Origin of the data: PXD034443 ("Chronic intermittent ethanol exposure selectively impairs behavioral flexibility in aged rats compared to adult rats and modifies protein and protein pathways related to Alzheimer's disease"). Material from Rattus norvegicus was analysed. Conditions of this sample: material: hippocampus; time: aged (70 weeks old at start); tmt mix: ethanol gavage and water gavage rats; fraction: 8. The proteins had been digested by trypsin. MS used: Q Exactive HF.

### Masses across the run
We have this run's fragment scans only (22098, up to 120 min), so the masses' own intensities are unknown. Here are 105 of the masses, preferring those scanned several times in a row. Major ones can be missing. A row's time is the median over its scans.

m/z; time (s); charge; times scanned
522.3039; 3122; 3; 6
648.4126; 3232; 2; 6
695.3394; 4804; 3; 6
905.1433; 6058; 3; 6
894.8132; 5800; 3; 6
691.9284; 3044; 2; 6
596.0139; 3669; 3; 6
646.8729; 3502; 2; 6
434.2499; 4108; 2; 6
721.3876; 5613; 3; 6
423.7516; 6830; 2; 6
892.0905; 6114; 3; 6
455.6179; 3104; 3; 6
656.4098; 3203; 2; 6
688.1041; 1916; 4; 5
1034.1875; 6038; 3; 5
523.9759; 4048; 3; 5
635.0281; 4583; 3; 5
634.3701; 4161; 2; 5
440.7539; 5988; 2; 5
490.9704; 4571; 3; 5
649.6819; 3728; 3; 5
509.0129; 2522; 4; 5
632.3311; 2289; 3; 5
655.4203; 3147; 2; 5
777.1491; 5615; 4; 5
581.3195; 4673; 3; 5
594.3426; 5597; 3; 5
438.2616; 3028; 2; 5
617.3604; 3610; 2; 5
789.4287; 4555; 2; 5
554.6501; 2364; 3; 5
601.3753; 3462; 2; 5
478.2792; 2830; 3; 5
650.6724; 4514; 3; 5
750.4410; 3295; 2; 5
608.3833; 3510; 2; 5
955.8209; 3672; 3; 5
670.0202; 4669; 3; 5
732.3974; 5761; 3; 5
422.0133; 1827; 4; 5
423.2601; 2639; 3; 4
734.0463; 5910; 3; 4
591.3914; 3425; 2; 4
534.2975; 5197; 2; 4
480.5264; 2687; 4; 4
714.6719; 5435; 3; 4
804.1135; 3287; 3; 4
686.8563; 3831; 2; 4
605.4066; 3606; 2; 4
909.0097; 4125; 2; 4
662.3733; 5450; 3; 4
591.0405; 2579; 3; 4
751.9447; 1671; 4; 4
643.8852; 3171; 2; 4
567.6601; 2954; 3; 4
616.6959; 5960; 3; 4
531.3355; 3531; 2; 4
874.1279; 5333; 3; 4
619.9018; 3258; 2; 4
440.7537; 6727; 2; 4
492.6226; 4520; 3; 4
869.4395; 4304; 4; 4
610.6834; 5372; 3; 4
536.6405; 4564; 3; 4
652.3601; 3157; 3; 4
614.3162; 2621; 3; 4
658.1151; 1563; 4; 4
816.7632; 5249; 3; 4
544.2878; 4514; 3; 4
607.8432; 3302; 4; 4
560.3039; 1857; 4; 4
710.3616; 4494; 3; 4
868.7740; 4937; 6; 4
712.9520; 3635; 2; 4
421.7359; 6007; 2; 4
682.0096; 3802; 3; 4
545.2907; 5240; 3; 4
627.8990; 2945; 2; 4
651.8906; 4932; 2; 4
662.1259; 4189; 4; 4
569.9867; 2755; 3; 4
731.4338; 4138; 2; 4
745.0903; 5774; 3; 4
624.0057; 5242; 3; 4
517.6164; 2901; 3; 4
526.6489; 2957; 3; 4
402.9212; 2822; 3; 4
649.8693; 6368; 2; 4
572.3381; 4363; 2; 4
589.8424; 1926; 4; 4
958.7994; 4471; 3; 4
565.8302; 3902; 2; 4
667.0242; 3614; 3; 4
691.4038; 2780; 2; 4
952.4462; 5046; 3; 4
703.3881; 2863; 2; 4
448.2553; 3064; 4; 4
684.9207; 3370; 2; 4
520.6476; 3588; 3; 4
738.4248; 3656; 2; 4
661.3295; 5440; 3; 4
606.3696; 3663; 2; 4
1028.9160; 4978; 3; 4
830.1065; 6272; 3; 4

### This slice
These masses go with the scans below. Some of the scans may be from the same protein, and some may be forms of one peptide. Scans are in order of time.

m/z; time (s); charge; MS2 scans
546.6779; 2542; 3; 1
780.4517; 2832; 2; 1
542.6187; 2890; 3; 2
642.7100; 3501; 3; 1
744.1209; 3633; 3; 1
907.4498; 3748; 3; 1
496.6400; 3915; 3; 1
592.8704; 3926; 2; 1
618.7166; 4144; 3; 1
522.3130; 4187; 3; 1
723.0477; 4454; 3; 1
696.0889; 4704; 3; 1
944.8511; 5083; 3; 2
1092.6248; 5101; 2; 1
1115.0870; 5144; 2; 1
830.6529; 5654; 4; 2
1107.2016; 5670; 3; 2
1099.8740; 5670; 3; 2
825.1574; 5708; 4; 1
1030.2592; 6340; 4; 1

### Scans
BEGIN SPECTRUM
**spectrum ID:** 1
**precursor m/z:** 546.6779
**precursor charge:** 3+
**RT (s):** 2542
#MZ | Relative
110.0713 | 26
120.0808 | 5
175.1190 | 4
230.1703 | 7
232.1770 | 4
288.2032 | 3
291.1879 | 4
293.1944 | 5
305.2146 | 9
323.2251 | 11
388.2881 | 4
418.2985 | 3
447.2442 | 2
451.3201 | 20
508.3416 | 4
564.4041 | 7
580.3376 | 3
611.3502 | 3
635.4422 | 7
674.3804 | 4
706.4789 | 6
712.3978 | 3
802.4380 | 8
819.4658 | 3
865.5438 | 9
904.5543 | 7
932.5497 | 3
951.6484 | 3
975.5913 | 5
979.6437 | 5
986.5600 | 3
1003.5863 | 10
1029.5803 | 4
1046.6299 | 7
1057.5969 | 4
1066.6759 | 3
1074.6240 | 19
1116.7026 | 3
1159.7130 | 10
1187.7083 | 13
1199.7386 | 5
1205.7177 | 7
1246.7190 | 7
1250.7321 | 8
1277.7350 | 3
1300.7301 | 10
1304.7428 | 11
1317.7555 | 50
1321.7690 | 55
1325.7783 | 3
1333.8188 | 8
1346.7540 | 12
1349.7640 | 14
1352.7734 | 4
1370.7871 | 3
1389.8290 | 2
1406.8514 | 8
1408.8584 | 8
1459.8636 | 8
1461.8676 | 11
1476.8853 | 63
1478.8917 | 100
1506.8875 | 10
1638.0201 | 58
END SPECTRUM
Best candidate: [TMTpro]-TREQLAALK[TMTpro]
ID confidence: 0.90
From: ATPase inhibitor, mitochondrial (Atp5if1, Q03344)
Peak labels:
  305.2146 cleaved tag
  451.3201 y1
  564.4041 y2
  635.4422 y3
  674.3804 b3-17
  706.4789 y4
  802.4380 b4-17
  819.4658 b4
  904.5543 a5
  932.5497 b5
  975.5913 a6
  986.5600 b6-17
  1003.5863 b6
  1046.6299 a7
  1057.5969 b7-17
  1074.6240 b7
  1159.7130 a8
  1187.7083 b8
  1638.0201 precursor

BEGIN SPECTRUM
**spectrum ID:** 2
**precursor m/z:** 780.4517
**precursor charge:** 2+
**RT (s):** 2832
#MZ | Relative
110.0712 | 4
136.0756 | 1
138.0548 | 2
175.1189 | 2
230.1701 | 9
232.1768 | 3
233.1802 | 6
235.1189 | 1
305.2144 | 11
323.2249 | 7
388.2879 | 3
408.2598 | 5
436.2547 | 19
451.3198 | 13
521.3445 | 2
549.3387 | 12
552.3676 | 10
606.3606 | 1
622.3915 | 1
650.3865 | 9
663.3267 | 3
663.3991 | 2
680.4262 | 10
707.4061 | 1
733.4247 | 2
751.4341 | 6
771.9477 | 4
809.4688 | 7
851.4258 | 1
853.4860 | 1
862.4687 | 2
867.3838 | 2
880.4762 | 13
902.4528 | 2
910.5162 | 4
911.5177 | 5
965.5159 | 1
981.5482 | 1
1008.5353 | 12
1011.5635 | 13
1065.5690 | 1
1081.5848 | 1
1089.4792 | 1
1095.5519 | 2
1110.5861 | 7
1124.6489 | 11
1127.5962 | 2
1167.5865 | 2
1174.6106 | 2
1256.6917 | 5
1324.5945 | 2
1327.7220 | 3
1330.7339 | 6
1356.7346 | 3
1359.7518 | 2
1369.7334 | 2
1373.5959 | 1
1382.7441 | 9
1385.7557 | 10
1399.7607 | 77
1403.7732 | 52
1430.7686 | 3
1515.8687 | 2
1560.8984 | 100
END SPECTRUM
Best candidate: [TMTpro]-MLTTEQTK[TMTpro]
ID confidence: 0.99
From: Dystonin (Dst, A0A8I5ZQD4)
Peak labels:
  305.2144 cleaved tag
  408.2598 a1
  436.2547 b1
  451.3198 y1
  521.3445 a2
  549.3387 b2
  552.3676 y2
  622.3915 a3
  650.3865 b3
  663.3991 y3-17
  680.4262 y3
  733.4247 b4-18
  751.4341 b4
  809.4688 y4
  862.4687 b5-18
  880.4762 b5
  910.5162 y5
  1008.5353 b6
  1011.5635 y6
  1124.6489 y7

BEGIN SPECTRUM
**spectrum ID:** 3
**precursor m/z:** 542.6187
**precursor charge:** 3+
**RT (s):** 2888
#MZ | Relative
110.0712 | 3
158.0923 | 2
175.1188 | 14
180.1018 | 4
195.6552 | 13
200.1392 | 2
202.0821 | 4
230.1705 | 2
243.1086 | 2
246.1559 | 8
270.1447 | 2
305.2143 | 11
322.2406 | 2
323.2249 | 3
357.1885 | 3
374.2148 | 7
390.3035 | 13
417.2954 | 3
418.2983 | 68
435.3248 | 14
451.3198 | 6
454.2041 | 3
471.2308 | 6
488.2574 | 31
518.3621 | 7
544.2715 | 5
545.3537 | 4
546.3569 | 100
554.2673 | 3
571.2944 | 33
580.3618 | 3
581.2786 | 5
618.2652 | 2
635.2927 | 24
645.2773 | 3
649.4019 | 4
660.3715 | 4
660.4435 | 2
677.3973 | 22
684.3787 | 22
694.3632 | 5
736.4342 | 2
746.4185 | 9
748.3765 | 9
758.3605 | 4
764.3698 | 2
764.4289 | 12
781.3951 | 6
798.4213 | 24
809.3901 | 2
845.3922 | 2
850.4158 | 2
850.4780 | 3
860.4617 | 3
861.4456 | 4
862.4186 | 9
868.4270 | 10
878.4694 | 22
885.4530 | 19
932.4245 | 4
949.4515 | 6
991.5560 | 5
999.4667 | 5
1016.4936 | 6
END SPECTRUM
Best candidate: [TMTpro]-IQMSNLM[Oxidation]NQAR
ID confidence: 0.99
From: V-type proton ATPase subunit E 1 (Atp6v1e1, Q6PCU2)
Peak labels:
  158.0923 y1-17
  175.1188 y1
  202.0821 int. SN
  243.1086 int. NQ
  246.1559 y2
  305.2143 cleaved tag
  357.1885 y3-17
  374.2148 y3
  390.3035 a1
  418.2983 b1
  471.2308 y4-17
  488.2574 y4
  518.3621 a2
  546.3569 b2
  571.2944 y5-64
  618.2652 y5-17
  635.2927 y5
  649.4019 a3
  660.3715 b3-17
  677.3973 b3
  684.3787 y6-64
  736.4342 a4
  746.4185 b4-18
  748.3765 y6
  764.4289 b4
  798.4213 y7-64
  845.3922 y7-17
  850.4780 a5
  860.4617 b5-18
  861.4456 b5-17
  862.4186 y7
  878.4694 b5
  885.4530 y8-64
  932.4245 y8-17
  949.4515 y8
  991.5560 b6
  1016.4936 y9-64

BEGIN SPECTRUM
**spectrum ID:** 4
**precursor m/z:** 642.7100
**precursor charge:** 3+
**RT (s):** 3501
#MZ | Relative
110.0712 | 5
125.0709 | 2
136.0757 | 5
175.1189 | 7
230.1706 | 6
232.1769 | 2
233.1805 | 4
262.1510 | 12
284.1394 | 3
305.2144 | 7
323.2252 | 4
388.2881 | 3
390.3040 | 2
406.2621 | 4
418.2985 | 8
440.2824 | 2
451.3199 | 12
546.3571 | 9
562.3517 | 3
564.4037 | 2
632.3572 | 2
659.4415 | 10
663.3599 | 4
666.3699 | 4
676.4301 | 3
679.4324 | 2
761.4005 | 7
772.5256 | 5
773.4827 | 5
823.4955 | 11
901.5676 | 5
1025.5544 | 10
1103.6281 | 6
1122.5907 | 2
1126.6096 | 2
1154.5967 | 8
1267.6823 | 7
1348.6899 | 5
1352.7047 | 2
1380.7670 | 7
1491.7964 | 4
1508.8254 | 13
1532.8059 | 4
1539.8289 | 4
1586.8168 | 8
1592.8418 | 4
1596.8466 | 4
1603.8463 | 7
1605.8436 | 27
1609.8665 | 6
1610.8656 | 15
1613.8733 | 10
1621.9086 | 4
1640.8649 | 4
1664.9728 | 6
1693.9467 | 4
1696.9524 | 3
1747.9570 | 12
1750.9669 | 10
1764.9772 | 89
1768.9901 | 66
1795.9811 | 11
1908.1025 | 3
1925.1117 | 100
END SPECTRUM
Best candidate: [TMTpro]-LQLLESDK[TMTpro]ESR
ID confidence: 0.99
From: Poly [ADP-ribose] polymerase 1 (Parp1, P27008)
Peak labels:
  175.1189 y1
  262.1510 y2
  305.2144 cleaved tag
  390.3040 a1
  418.2985 b1
  546.3571 b2
  659.4415 b3
  772.5256 b4
  823.4955 y4
  901.5676 b5
  1025.5544 y6
  1103.6281 b7
  1154.5967 y7
  1267.6823 y8
  1380.7670 y9
  1491.7964 y10-17
  1508.8254 y10
  1664.9728 b9

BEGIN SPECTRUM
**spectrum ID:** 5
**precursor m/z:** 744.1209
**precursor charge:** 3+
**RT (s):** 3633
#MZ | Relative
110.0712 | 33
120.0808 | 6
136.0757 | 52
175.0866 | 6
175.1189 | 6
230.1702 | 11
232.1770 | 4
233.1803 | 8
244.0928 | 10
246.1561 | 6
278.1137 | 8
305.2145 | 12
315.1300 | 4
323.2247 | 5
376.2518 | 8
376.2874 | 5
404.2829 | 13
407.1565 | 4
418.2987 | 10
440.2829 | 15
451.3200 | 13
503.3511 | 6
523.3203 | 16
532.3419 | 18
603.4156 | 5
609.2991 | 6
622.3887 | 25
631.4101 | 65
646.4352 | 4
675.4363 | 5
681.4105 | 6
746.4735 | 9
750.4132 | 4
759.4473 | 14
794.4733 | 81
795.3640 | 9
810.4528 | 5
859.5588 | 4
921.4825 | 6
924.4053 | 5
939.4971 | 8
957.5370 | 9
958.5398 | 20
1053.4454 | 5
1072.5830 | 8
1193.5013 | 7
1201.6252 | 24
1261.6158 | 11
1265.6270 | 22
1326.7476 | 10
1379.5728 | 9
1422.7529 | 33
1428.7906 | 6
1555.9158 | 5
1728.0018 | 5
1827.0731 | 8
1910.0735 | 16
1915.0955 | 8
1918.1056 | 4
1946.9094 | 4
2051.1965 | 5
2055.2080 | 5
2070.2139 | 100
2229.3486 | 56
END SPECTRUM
Best candidate: [TMTpro]-VVTAALK[TMTpro]EETEK[TMTpro]
ID confidence: 0.90
From: Dystonin (Dst, A0A8I5ZQD4)
Peak labels:
  305.2145 cleaved tag
  376.2874 a1
  404.2829 b1
  451.3200 y1
  503.3511 b2
  646.4352 b7^2
  675.4363 b4
  681.4105 y3
  746.4735 b5
  810.4528 y4
  859.5588 b6
  921.4825 y5-18
  939.4971 y5
  1555.9158 y8
  1728.0018 y10
  1827.0731 y11

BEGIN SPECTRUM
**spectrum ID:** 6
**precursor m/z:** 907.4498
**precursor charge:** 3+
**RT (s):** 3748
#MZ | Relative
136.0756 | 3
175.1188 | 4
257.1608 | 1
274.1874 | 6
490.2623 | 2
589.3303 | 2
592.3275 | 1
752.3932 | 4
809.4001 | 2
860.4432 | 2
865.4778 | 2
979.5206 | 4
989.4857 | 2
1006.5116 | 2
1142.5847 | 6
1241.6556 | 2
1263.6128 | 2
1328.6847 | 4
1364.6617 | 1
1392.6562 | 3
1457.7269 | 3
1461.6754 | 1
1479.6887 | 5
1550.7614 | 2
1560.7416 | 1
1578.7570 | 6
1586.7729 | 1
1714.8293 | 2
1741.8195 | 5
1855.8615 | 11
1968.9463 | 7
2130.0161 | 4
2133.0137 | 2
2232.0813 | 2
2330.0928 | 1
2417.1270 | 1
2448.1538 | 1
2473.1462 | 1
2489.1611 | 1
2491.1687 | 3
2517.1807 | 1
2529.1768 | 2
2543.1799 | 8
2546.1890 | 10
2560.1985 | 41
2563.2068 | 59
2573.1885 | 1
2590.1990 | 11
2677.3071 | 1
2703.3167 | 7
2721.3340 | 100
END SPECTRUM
Best candidate: [TMTpro]-SAEREEQEESVYNLYVSEVR
ID confidence: 0.99
From: Dystonin (Dst, A0A8I5ZQD4)
Peak labels:
  136.0756 imm Y
  175.1188 y1
  257.1608 y2-17
  274.1874 y2
  490.2623 y4
  589.3303 y5
  592.3275 b3
  752.3932 y6
  860.4432 b5-17
  865.4778 y7
  979.5206 y8
  989.4857 b6-17
  1006.5116 b6
  1142.5847 y9
  1241.6556 y10
  1263.6128 b8
  1328.6847 y11
  1364.6617 a9
  1392.6562 b9
  1457.7269 y12
  1461.6754 b10-18
  1479.6887 b10
  1550.7614 a11
  1560.7416 b11-18
  1578.7570 b11
  1586.7729 y13
  1714.8293 y14
  1741.8195 b12
  1855.8615 b13
  1968.9463 b14
  2529.1768 b19-17

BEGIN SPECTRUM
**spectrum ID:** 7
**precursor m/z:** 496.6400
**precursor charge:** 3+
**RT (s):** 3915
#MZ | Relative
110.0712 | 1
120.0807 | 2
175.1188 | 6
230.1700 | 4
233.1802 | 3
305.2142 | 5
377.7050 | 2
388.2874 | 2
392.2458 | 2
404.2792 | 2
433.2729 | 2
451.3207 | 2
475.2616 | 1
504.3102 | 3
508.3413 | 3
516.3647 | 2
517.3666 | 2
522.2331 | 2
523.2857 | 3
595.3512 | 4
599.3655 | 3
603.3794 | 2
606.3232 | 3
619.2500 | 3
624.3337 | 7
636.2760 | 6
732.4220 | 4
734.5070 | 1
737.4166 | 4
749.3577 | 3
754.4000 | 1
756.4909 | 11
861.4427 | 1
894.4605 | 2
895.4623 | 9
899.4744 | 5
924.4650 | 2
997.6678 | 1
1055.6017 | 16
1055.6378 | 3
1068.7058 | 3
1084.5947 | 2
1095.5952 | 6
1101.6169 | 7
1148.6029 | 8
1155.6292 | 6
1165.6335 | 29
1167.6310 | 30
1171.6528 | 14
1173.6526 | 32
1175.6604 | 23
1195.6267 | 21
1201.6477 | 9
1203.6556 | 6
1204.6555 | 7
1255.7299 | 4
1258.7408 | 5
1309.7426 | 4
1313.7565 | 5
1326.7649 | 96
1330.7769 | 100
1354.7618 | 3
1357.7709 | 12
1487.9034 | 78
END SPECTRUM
Best candidate: [TMTpro]-QAVELLGK[TMTpro] + a sodium ion in place of a proton (+21.982 Da) (site open)
ID confidence: 0.40
Could also be: another sequence or form, 0.60
From: Gamma-soluble NSF attachment protein (Napg, A6IXL2), if the peptide is right
Peak labels:
  305.2142 cleaved tag
  433.2729 b1
  451.3207 y1
  504.3102 b2
  508.3413 y2
  603.3794 b3
  734.5070 y4
  754.4000 b4
  1055.6378 y7
  1487.9034 precursor

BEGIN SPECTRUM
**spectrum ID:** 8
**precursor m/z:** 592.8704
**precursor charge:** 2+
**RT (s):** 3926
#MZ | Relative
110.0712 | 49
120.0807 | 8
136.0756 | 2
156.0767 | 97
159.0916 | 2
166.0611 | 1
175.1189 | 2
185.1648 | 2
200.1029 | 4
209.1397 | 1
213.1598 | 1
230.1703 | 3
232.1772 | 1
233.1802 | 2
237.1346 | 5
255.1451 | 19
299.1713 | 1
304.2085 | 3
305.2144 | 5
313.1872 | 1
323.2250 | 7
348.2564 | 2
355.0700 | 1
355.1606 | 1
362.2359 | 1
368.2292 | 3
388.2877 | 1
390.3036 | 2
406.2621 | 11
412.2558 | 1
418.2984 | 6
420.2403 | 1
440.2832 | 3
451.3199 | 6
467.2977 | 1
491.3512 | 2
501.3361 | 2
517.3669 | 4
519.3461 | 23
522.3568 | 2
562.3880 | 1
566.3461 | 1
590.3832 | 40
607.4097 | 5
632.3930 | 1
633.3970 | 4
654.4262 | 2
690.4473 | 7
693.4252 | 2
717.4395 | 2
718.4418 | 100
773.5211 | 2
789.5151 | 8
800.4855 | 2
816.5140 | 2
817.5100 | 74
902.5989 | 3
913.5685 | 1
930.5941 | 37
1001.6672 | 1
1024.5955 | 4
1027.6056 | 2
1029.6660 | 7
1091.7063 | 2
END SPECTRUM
Best candidate: [TMTpro]-TIAQVLVH
ID confidence: 0.99
From: Gamma-soluble NSF attachment protein (Napg, A6IXL2)
Peak labels:
  110.0712 imm H
  156.0767 y1
  185.1648 int. VL-28
  200.1029 int. AQ
  213.1598 int. VL
  237.1346 y2-18
  255.1451 y2
  299.1713 int. AQV
  305.2144 cleaved tag
  313.1872 int. IAQ
  368.2292 y3
  406.2621 b1
  412.2558 int. IAQV
  440.2832 int. QVLV
  467.2977 y4
  491.3512 a2
  501.3361 b2-18
  519.3461 b2
  562.3880 a3
  590.3832 b3
  690.4473 a4
  718.4418 b4
  789.5151 a5
  800.4855 b5-17
  817.5100 b5
  902.5989 a6
  913.5685 b6-17
  930.5941 b6
  1001.6672 a7
  1029.6660 b7

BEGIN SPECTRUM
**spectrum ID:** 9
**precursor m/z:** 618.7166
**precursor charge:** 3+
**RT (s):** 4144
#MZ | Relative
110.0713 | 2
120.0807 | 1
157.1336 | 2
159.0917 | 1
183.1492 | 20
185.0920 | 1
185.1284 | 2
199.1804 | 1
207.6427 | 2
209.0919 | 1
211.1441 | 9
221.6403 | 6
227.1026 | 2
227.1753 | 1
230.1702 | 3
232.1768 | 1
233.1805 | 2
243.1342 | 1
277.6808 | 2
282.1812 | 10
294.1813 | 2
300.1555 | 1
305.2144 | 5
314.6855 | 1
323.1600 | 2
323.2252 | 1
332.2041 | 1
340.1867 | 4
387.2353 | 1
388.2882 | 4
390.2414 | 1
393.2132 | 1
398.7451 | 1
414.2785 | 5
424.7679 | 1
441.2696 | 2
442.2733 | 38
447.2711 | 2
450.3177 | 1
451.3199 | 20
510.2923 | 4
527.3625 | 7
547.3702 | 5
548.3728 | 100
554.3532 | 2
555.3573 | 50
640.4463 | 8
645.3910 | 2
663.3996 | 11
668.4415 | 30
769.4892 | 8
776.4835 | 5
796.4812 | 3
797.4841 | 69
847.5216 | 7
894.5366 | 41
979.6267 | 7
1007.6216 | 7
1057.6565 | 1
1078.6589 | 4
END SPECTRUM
Best candidate: [TMTpro]-HLLEPIALDPK[TMTpro]
ID confidence: 0.99
From: Dystonin (Dst, A0A8I5ZQD4)
Peak labels:
  110.0713 imm H
  157.1336 int. IA-28
  183.1492 int. PI-28
  185.1284 int. IA
  199.1804 int. LL-28
  209.0919 int. EP-18
  211.1441 int. PI
  221.6403 b1^2
  227.1026 int. EP
  227.1753 int. LL
  243.1342 int. LE
  282.1812 int. PIA
  300.1555 int. ALD
  305.2144 cleaved tag
  332.2041 y3^2
  340.1867 int. LEP
  390.2414 b4-18^2
  414.2785 a1
  442.2733 b1
  451.3199 y1
  510.2923 int. PIALD
  527.3625 a2
  548.3728 y2
  555.3573 b2
  640.4463 a3
  645.3910 y3-18
  663.3996 y3
  668.4415 b3
  769.4892 a4
  776.4835 y4
  797.4841 b4
  847.5216 y5
  894.5366 b5
  979.6267 a6
  1007.6216 b6
  1057.6565 y7
  1078.6589 b7

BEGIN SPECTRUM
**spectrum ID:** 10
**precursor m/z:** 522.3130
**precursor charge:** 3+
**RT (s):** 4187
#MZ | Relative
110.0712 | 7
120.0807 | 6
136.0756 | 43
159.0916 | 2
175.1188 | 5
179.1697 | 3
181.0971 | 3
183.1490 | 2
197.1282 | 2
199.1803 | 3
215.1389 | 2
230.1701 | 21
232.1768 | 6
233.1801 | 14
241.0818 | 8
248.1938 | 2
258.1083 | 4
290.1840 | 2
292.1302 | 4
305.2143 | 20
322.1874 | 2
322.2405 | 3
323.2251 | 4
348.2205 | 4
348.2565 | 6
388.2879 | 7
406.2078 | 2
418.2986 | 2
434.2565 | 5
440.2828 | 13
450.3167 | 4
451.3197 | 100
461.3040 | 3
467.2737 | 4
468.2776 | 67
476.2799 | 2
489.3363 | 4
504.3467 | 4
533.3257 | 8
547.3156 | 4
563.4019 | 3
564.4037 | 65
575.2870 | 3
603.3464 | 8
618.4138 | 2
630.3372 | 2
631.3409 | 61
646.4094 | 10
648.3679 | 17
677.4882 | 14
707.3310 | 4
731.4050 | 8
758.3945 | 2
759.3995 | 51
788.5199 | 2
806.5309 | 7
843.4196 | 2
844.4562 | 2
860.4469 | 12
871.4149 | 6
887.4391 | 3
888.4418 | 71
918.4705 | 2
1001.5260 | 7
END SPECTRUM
Best candidate: [TMTpro]-YYQELLK[TMTpro]
ID confidence: 0.99
From: Dystonin (Dst, A0A8I5ZQD4)
Peak labels:
  136.0756 imm Y
  258.1083 int. QE
  292.1302 int. YQ
  305.2143 cleaved tag
  440.2828 a1
  451.3197 y1
  468.2776 b1
  564.4037 y2
  603.3464 a2
  631.3409 b2
  677.4882 y3
  731.4050 a3
  759.3995 b3
  788.5199 y4-18
  806.5309 y4
  860.4469 a4
  871.4149 b4-17
  888.4418 b4
  1001.5260 b5

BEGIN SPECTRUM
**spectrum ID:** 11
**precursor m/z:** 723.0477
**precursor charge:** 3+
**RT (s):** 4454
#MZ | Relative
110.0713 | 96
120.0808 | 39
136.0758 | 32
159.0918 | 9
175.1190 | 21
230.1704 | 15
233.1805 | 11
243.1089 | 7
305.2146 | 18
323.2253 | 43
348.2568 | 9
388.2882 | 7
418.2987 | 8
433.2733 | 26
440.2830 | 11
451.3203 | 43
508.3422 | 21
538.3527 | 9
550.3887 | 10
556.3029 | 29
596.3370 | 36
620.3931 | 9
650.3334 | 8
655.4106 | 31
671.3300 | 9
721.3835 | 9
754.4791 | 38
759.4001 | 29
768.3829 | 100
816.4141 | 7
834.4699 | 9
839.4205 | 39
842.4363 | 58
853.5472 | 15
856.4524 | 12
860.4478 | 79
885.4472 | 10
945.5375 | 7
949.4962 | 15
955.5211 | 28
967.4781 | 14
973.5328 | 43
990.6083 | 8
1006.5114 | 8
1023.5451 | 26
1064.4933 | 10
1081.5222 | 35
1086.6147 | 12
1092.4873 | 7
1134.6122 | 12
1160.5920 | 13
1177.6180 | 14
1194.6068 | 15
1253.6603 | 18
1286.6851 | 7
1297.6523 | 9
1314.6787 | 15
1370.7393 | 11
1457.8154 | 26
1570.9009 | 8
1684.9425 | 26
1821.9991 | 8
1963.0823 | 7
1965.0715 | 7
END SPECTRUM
Best candidate: [TMTpro]-QYYTLLNQAPDMLHR
ID confidence: 0.99
From: Ras GTPase-activating protein-binding protein 1 (G3bp1, D3ZYS7)
Peak labels:
  110.0713 imm H
  136.0758 imm Y
  175.1190 y1
  243.1089 int. NQ
  305.2146 cleaved tag
  433.2733 b1
  556.3029 y4
  596.3370 b2
  671.3300 y5
  759.4001 b3
  768.3829 y6
  839.4205 y7
  842.4363 b4-18
  860.4478 b4
  945.5375 a5
  955.5211 b5-18
  967.4781 y8
  973.5328 b5
  1064.4933 y9-17
  1081.5222 y9
  1086.6147 b6
  1194.6068 y10

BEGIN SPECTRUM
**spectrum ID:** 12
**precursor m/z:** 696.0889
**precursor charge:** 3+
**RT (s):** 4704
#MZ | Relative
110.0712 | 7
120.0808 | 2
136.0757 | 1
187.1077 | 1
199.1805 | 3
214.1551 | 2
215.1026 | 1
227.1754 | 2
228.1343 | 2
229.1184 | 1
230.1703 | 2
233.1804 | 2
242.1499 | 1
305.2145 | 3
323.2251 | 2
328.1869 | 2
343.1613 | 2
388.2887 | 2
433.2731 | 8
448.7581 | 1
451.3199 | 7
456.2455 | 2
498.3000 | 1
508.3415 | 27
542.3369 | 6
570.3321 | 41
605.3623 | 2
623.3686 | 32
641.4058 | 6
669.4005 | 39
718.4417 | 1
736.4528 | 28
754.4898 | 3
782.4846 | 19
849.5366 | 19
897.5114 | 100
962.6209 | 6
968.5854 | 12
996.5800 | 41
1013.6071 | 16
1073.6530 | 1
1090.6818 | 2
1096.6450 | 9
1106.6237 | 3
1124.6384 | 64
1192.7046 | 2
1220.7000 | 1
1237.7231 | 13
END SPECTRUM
Best candidate: [TMTpro]-QHVIDVQILLDGK[TMTpro]
ID confidence: 0.99
From: Dystonin (Dst, A0A8I5ZQD4)
Peak labels:
  110.0712 imm H
  187.1077 int. DV-28
  199.1805 int. IL-28
  214.1551 int. QI-28
  215.1026 int. DV
  227.1754 int. IL
  228.1343 int. VQ
  229.1184 int. ID
  242.1499 int. QI
  305.2145 cleaved tag
  328.1869 int. VID
  343.1613 int. DVQ
  433.2731 b1
  451.3199 y1
  456.2455 int. IDVQ
  508.3415 y2
  542.3369 a2
  570.3321 b2
  605.3623 y3-18
  623.3686 y3
  641.4058 a3
  669.4005 b3
  718.4417 y4-18
  736.4528 y4
  754.4898 a4
  782.4846 b4
  849.5366 y5
  897.5114 b5
  962.6209 y6
  968.5854 a6
  996.5800 b6
  1073.6530 y7-17
  1090.6818 y7
  1096.6450 a7
  1106.6237 b7-18
  1124.6384 b7
  1220.7000 b8-17
  1237.7231 b8

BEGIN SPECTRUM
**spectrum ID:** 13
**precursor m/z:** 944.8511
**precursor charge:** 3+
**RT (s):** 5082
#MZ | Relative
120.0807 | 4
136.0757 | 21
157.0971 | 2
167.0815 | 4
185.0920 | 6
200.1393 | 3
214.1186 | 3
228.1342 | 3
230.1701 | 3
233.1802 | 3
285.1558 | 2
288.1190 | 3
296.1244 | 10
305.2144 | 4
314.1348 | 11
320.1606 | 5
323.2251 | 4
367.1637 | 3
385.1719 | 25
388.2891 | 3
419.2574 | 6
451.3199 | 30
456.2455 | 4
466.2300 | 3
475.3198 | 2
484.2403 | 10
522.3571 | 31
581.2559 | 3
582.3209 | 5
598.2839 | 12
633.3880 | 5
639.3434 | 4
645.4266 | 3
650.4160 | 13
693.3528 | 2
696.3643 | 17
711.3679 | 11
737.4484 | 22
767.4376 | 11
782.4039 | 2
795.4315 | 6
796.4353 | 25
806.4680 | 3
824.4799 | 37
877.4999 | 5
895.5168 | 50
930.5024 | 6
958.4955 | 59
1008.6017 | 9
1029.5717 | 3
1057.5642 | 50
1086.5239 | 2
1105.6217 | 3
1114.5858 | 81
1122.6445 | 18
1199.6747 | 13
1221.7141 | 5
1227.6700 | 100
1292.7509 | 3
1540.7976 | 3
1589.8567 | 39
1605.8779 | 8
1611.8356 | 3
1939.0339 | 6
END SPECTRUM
Best candidate: [TMTpro]-NYGGVYVGLPSEAVNIASSQAK[TMTpro]
ID confidence: 0.99
From: Overexpressed in colon carcinoma 1 protein homolog (P0CD96)
Peak labels:
  136.0757 imm Y
  157.0971 int. GV
  167.0815 int. PS-18
  185.0920 int. PS
  200.1393 int. NI-28
  214.1186 int. VN
  228.1342 int. NI
  285.1558 int. AVN
  288.1190 int. SEA
  296.1244 int. PSE-18
  305.2144 cleaved tag
  314.1348 int. PSE
  320.1606 int. GVY
  385.1719 int. PSEA
  419.2574 b1
  451.3199 y1
  484.2403 int. PSEAV
  522.3571 y2
  582.3209 b2
  598.2839 int. PSEAVN
  633.3880 y3-17
  639.3434 b3
  650.4160 y3
  696.3643 b4
  737.4484 y4
  767.4376 a5
  795.4315 b5
  806.4680 y5-18
  824.4799 y5
  877.4999 y6-18
  895.5168 y6
  930.5024 a6
  958.4955 b6
  1008.6017 y7
  1029.5717 a7
  1057.5642 b7
  1105.6217 y8-17
  1114.5858 b8
  1122.6445 y8
  1199.6747 a9
  1221.7141 y9
  1227.6700 b9
  1292.7509 y10
  1540.7976 b12
  1605.8779 y13
  1611.8356 b13

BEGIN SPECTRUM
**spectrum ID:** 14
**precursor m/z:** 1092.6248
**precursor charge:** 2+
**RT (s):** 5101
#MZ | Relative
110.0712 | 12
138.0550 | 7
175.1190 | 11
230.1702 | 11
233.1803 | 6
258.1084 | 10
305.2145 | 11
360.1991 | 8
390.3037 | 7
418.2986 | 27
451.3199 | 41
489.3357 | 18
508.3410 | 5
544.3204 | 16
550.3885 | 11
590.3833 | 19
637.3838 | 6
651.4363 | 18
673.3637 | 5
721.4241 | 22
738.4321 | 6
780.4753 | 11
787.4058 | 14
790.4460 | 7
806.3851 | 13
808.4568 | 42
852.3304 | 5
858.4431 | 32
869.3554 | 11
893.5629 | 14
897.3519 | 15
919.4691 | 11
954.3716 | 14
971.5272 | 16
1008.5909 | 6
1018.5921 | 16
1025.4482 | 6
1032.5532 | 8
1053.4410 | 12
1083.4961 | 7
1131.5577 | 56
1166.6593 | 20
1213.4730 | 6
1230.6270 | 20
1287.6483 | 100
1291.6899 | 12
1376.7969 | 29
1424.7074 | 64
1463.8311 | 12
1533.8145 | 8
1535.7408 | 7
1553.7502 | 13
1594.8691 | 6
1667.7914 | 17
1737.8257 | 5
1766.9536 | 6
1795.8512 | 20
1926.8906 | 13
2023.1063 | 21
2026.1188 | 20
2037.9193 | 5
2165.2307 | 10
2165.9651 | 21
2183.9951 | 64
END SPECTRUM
Best candidate: [TMTpro]-LATMSPIGTDLETVK[TMTpro]
ID confidence: 0.99
From: Dystonin (Dst, A0A8I5ZQD4)
Peak labels:
  305.2145 cleaved tag
  390.3037 a1
  418.2986 b1
  451.3199 y1
  489.3357 b2
  550.3885 y2
  590.3833 b3
  651.4363 y3
  721.4241 b4
  780.4753 y4
  790.4460 b5-18
  808.4568 b5
  893.5629 y5
  1008.5909 y6
  1018.5921 b7
  1166.6593 y8
  1291.6899 b10
  1376.7969 y10
  1463.8311 y11
  1533.8145 b12
  1594.8691 y12
  1766.9536 y14

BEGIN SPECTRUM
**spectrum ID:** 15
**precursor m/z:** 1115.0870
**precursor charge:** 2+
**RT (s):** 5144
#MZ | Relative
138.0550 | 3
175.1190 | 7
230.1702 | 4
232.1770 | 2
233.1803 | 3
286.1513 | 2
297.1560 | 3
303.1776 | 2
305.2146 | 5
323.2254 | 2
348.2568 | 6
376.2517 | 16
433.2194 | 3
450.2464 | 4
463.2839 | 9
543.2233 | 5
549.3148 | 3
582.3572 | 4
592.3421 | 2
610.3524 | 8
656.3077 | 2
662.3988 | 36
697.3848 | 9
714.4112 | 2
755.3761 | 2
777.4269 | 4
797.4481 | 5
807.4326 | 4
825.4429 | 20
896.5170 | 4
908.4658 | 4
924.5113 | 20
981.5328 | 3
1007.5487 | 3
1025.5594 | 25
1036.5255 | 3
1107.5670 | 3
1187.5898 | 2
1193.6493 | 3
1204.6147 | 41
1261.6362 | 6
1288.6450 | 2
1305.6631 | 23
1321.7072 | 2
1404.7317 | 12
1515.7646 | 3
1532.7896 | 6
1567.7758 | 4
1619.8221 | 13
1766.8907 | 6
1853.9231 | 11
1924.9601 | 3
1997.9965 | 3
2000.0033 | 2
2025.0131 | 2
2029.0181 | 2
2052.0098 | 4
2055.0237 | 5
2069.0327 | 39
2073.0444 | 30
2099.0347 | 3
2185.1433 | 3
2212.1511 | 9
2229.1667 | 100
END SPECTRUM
Best candidate: [TMTpro]-ASFSQVTPAQMDLVFQR
ID confidence: 0.99
From: Kynurenine/alpha-aminoadipate aminotransferase, mitochondrial (Aadat, Q64602)
Peak labels:
  175.1190 y1
  286.1513 y2-17
  297.1560 int. PAQ
  303.1776 y2
  305.2146 cleaved tag
  348.2568 a1
  376.2517 b1
  433.2194 y3-17
  450.2464 y3
  463.2839 b2
  543.2233 int. PAQMD
  549.3148 y4
  582.3572 a3
  592.3421 b3-18
  610.3524 b3
  656.3077 int. PAQMDL
  662.3988 y5
  697.3848 b4
  777.4269 y6
  797.4481 a5
  807.4326 b5-18
  825.4429 b5
  896.5170 a6
  908.4658 y7
  924.5113 b6
  1007.5487 b7-18
  1025.5594 b7
  1036.5255 y8
  1107.5670 y9
  1187.5898 y10-17
  1193.6493 b9
  1204.6147 y10
  1288.6450 y11-17
  1305.6631 y11
  1321.7072 b10
  1404.7317 y12
  1515.7646 y13-17
  1532.7896 y13
  1567.7758 b12
  1619.8221 y14
  1766.8907 y15
  1853.9231 y16
  2229.1667 precursor

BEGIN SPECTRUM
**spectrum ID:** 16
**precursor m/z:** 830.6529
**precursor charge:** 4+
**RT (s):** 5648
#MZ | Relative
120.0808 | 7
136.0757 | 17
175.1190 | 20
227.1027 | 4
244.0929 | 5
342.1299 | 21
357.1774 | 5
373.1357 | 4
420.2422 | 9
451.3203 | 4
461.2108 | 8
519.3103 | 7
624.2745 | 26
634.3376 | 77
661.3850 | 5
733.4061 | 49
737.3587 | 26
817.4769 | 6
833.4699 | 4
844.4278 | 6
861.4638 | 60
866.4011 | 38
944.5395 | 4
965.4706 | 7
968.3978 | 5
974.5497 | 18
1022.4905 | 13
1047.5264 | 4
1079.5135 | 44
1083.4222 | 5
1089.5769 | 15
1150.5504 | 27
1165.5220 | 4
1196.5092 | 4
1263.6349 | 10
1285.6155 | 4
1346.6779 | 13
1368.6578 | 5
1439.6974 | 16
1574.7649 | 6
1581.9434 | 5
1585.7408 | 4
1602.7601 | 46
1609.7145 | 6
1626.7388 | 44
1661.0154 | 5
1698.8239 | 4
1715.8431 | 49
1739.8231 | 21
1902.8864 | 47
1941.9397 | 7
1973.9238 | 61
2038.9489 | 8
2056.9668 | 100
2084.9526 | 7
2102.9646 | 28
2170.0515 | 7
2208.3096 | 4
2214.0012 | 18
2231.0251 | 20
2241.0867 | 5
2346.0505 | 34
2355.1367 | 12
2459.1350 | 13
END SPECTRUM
Best candidate: [TMTpro]-DVDVQIDQEAYLPEDIAGGVEIYNGDR and a sodium ion in place of a proton (+21.982 Da), position not fixed by the fragments
ID confidence: 0.90
From: a variant or close relative of V-type proton ATPase subunit E 1 (Atp6v1e1, Q6PCU2)
Peak labels:
  136.0757 imm Y
  175.1190 y1
  244.0929 int. DQ
  357.1774 int. QID
  373.1357 int. DQE
  420.2422 b1
  461.2108 y4
  519.3103 b2
  624.2745 y5
  634.3376 b3
  733.4061 b4
  737.3587 y6
  833.4699 a5
  861.4638 b5
  866.4011 y7
  965.4706 y8
  974.5497 b6
  1022.4905 y9
  1079.5135 y10
  1089.5769 b7
  1150.5504 y11
  1263.6349 y12
  1346.6779 b9
  1609.7145 y15-17
  1626.7388 y15
  1739.8231 y16
  1902.8864 y17
  1941.9397 b14
  1973.9238 y18
  2038.9489 b15-18
  2056.9668 b15
  2084.9526 y19-18
  2102.9646 y19
  2170.0515 b16
  2214.0012 y20-17
  2231.0251 y20
  2241.0867 b17
  2346.0505 y21
  2355.1367 b19
  2459.1350 y22

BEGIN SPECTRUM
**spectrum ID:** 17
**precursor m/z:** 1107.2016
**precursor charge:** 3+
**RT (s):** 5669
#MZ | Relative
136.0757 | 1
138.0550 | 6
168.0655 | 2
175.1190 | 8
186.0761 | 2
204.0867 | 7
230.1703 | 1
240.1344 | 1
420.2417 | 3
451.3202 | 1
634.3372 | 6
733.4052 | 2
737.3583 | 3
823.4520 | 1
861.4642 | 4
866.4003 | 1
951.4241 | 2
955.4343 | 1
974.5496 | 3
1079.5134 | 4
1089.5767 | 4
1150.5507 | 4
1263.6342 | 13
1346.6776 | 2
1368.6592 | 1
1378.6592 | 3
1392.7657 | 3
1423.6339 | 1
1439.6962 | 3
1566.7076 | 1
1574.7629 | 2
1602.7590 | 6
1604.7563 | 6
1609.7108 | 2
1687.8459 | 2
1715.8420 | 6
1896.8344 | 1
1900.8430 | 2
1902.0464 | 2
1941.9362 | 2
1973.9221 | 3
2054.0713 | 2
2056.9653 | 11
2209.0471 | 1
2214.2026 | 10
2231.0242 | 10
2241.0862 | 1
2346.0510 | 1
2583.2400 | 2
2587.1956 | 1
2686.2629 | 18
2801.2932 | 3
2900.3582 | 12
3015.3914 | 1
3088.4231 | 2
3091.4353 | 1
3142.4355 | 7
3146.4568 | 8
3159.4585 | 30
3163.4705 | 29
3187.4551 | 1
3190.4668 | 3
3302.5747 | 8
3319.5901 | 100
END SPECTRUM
The same neutral mass as scan 16, in a different charge state and at about the same time. A modification may sit on another residue here, which would move the fragments between the two sites. Recurring here: scan 16's y1, y6, y7, y10, y11, y12, y20 and y21.
Best candidate: [TMTpro]-DVDVQIDQEAYLPEDIAGGVEIYNGDR with a sodium ion in place of a proton (+21.982 Da) (unlocalised)
ID confidence: 0.90
From: a variant or close relative of V-type proton ATPase subunit E 1 (Atp6v1e1, Q6PCU2)
Peak labels:
  136.0757 imm Y
  175.1190 y1
  420.2417 b1
  634.3372 b3
  733.4052 b4
  737.3583 y6
  861.4642 b5
  866.4003 y7
  974.5496 b6
  1079.5134 y10
  1089.5767 b7
  1150.5507 y11
  1263.6342 y12
  1368.6592 b9
  1378.6592 y13
  1439.6962 b10
  1574.7629 a11
  1602.7590 b11
  1604.7563 y15
  1687.8459 a12
  1715.8420 b12
  1941.9362 b14
  2056.9653 b15
  2231.0242 y20
  2241.0862 b17
  2346.0510 y21
  2583.2400 b21
  2587.1956 y23
  2686.2629 y24
  2801.2932 y25
  2900.3582 y26
  3319.5901 precursor

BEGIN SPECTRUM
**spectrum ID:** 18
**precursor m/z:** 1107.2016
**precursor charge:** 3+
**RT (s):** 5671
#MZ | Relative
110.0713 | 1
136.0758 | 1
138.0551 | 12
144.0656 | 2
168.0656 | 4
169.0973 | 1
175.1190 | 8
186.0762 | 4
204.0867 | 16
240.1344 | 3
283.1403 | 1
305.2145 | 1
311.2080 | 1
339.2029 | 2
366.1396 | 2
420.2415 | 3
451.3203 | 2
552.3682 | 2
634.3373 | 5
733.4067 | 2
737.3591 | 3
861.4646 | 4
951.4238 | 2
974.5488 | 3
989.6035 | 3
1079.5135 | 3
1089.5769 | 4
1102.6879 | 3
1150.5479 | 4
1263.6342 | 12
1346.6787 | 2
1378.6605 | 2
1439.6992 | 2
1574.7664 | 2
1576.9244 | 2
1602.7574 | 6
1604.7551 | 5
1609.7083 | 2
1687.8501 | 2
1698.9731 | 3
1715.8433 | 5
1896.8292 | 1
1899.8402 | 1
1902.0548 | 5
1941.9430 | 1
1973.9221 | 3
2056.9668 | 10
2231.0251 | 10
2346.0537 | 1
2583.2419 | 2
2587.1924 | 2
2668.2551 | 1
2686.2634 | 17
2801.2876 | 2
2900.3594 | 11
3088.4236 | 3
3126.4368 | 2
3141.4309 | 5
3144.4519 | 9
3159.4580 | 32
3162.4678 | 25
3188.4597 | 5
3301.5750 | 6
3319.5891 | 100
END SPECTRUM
The same neutral mass and time as scan 17, whose y13, y15, y20, y21, y23, y24, y25 and y26 recur. So this is probably the same peptide, though this scan can't settle it alone.
Best candidate: unknown

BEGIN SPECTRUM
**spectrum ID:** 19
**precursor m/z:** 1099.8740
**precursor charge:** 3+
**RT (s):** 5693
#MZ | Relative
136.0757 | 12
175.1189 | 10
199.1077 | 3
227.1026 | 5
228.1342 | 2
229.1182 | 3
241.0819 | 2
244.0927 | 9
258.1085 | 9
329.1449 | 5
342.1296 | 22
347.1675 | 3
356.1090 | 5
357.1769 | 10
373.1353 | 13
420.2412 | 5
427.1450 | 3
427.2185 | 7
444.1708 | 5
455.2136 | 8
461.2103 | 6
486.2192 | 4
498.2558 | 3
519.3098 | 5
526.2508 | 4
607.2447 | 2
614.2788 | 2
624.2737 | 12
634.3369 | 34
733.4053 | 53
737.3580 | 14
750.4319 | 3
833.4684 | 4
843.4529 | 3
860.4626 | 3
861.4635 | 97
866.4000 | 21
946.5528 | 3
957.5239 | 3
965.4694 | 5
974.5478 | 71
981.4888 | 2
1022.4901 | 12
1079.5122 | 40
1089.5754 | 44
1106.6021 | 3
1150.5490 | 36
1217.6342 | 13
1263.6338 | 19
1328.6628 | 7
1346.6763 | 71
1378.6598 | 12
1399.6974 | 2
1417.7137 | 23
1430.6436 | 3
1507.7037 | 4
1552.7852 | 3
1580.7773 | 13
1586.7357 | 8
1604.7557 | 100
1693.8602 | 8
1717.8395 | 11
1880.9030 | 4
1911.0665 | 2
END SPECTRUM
Compared with scan 16, the neutral mass is about 21.98 Da lighter. Shared peaks include scan 16's y5, y6, y7, y8, y9, y10, y11 and y12. Shifted by that mass: that scan's y15 to 1604.7557, y16 to 1717.8395, y17 to 1880.9030.
Best candidate: [TMTpro]-DVDVQIDQEAYLPEDIAGGVEIYNGDR
ID confidence: 0.99
From: a variant or close relative of V-type proton ATPase subunit E 1 (Atp6v1e1, Q6PCU2)
Peak labels:
  136.0757 imm Y
  175.1189 y1
  199.1077 int. PE-28
  227.1026 int. PE
  228.1342 int. VQ
  229.1182 int. ID
  244.0927 int. DQ
  258.1085 int. QE
  329.1449 int. QEA
  342.1296 int. PED
  347.1675 y3
  357.1769 int. QID
  373.1353 int. DQE
  420.2412 b1
  444.1708 int. DQEA
  455.2136 int. LPED
  461.2103 y4
  486.2192 int. IDQE
  519.3098 b2
  526.2508 int. PEDIA
  607.2447 y5-17
  624.2737 y5
  634.3369 b3
  733.4053 b4
  737.3580 y6
  833.4684 a5
  843.4529 b5-18
  861.4635 b5
  866.4000 y7
  946.5528 a6
  957.5239 b6-17
  965.4694 y8
  974.5478 b6
  1022.4901 y9
  1079.5122 y10
  1089.5754 b7
  1150.5490 y11
  1217.6342 b8
  1263.6338 y12
  1328.6628 b9-18
  1346.6763 b9
  1378.6598 y13
  1399.6974 b10-18
  1417.7137 b10
  1507.7037 y14
  1552.7852 a11
  1580.7773 b11
  1586.7357 y15-18
  1604.7557 y15
  1693.8602 b12
  1717.8395 y16
  1880.9030 y17

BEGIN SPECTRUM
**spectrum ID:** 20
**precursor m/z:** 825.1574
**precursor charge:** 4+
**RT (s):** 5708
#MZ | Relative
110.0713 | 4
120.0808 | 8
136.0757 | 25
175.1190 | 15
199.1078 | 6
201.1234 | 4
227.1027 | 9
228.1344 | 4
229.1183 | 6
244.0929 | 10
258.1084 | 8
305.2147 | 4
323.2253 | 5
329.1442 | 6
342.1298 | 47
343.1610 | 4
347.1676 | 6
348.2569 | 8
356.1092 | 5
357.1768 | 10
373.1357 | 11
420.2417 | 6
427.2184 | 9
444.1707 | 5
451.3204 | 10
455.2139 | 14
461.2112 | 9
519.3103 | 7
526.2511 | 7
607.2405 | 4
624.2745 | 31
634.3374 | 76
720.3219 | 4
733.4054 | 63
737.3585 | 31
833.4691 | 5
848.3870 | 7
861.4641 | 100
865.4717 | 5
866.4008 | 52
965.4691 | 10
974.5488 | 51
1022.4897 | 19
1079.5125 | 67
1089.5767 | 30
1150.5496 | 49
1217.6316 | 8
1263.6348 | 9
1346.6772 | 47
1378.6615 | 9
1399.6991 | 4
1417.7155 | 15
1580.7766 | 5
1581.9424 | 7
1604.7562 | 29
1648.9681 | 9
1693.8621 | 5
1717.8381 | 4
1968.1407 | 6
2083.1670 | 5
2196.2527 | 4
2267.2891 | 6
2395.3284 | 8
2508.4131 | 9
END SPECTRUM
The same neutral mass as scan 19, in a different charge state and at about the same time. Shared peaks include that scan's y8, y9, y10, y11, y12, y13, y15 and y16.
Best candidate: [TMTpro]-DVDVQIDQEAYLPEDIAGGVEIYNGDR
ID confidence: 0.99
From: a variant or close relative of V-type proton ATPase subunit E 1 (Atp6v1e1, Q6PCU2)
Peak labels:
  136.0757 imm Y
  175.1190 y1
  199.1078 int. PE-28
  201.1234 int. ID-28
  227.1027 int. PE
  228.1344 int. VQ
  229.1183 int. ID
  244.0929 int. DQ
  258.1084 int. QE
  305.2147 cleaved tag
  329.1442 int. QEA
  342.1298 int. PED
  343.1610 int. DVQ
  347.1676 y3
  357.1768 int. QID
  373.1357 int. DQE
  420.2417 b1
  444.1707 int. DQEA
  455.2139 int. LPED
  461.2112 y4
  519.3103 b2
  526.2511 int. PEDIA
  624.2745 y5
  634.3374 b3
  733.4054 b4
  737.3585 y6
  833.4691 a5
  848.3870 y7-18
  861.4641 b5
  866.4008 y7
  965.4691 y8
  974.5488 b6
  1022.4897 y9
  1079.5125 y10
  1089.5767 b7
  1150.5496 y11
  1217.6316 b8
  1263.6348 y12
  1346.6772 b9
  1378.6615 y13
  1399.6991 b10-18
  1417.7155 b10
  1580.7766 b11
  1604.7562 y15
  1693.8621 b12
  1717.8381 y16

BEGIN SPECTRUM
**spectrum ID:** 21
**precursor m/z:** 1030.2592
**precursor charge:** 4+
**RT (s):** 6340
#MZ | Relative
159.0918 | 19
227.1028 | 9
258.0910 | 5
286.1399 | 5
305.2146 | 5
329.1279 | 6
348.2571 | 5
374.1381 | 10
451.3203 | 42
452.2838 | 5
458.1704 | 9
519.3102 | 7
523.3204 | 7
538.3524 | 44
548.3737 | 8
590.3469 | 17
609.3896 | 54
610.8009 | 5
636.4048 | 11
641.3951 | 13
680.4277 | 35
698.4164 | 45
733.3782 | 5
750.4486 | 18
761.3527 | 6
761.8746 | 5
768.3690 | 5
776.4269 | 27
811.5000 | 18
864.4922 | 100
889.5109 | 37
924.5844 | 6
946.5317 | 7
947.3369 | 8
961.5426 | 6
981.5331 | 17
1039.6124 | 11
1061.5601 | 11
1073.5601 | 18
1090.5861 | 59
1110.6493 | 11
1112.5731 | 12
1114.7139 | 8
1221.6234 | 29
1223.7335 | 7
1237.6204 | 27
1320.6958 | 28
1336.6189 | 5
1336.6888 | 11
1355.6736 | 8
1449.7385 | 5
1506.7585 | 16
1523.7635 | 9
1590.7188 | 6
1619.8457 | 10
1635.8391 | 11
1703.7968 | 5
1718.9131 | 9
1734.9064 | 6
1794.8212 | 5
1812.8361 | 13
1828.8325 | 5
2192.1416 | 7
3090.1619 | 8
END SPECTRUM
Best candidate: [TMTpro]-FALNNPEMVEGLVLM[Oxidation]NVNPC[Carbamidomethyl]AEGWMDWAASK[TMTpro]
ID confidence: 0.98
From: Protein NDRG1 (Ndrg1, Q6JE36)
Peak labels:
  159.0918 imm W
  227.1028 int. PE
  258.0910 int. PC[Carbamidomethyl]
  286.1399 int. VEG
  305.2146 cleaved tag
  329.1279 int. PC[Carbamidomethyl]A
  451.3203 y1
  452.2838 b1
  458.1704 int. PC[Carbamidomethyl]AE
  523.3204 b2
  538.3524 y2
  609.3896 y3
  636.4048 b3
  680.4277 y4
  750.4486 b4
  864.4922 b5
  961.5426 b6
  981.5331 y6
  1073.5601 b7-17
  1090.5861 b7
  1112.5731 y7
  1221.6234 b8
  1320.6958 b9
  1355.6736 y9
  1449.7385 b10
  1506.7585 b11
  1619.8457 b12
  1718.9131 b13
  1794.8212 y13-18
  1812.8361 y13
  2192.1416 b17

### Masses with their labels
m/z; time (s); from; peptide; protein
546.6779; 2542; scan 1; [TMTpro]-TREQLAALK[TMTpro]; Atp5if1
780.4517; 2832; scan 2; [TMTpro]-MLTTEQTK[TMTpro]; Dst
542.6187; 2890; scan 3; [TMTpro]-IQMSNLM[Oxidation]NQAR; Atp6v1e1
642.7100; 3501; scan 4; [TMTpro]-LQLLESDK[TMTpro]ESR; Parp1
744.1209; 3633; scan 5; [TMTpro]-VVTAALK[TMTpro]EETEK[TMTpro]; Dst
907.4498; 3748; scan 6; [TMTpro]-SAEREEQEESVYNLYVSEVR; Dst
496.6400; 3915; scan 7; [TMTpro]-QAVELLGK[TMTpro] + a sodium ion in place of a proton (+21.982 Da) (site open) (only a guess); Napg, if the peptide is right
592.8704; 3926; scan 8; [TMTpro]-TIAQVLVH; Napg
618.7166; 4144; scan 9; [TMTpro]-HLLEPIALDPK[TMTpro]; Dst
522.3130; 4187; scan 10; [TMTpro]-YYQELLK[TMTpro]; Dst
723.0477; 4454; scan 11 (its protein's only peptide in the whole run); [TMTpro]-QYYTLLNQAPDMLHR; G3bp1 (rests on one peptide)
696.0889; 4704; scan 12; [TMTpro]-QHVIDVQILLDGK[TMTpro]; Dst
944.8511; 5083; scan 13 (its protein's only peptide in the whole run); [TMTpro]-NYGGVYVGLPSEAVNIASSQAK[TMTpro]; Overexpressed in colon carcinoma 1 protein homolog (P0CD96) (rests on one peptide)
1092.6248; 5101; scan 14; [TMTpro]-LATMSPIGTDLETVK[TMTpro]; Dst
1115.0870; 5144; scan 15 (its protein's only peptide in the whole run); [TMTpro]-ASFSQVTPAQMDLVFQR; Aadat (rests on one peptide)
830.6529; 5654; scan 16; [TMTpro]-DVDVQIDQEAYLPEDIAGGVEIYNGDR with a sodium ion in place of a proton (+21.982 Da) (unlocalised); a variant or close relative of Atp6v1e1
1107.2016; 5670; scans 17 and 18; [TMTpro]-DVDVQIDQEAYLPEDIAGGVEIYNGDR + a sodium ion in place of a proton (+21.982 Da) (site open); a variant or close relative of Atp6v1e1
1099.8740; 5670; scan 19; [TMTpro]-DVDVQIDQEAYLPEDIAGGVEIYNGDR; a variant or close relative of Atp6v1e1
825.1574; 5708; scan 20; [TMTpro]-DVDVQIDQEAYLPEDIAGGVEIYNGDR; a variant or close relative of Atp6v1e1
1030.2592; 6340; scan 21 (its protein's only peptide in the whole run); [TMTpro]-FALNNPEMVEGLVLM[Oxidation]NVNPC[Carbamidomethyl]AEGWMDWAASK[TMTpro]; Ndrg1 (rests on one peptide)

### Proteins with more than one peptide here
- Scans 2, 5, 6, 9, 10, 12 and 14: 7 peptides of Dystonin (Dst, A0A8I5ZQD4). These scans cover residues 621-633, 667-674, 1224-1250, 3842-3853, 4163-4173 and 6383-6397 of its 7701 residues.
- Scans 3, 16, 17, 19 and 20: 2 peptides of V-type proton ATPase subunit E 1 (Atp6v1e1, Q6PCU2) or of its close relatives.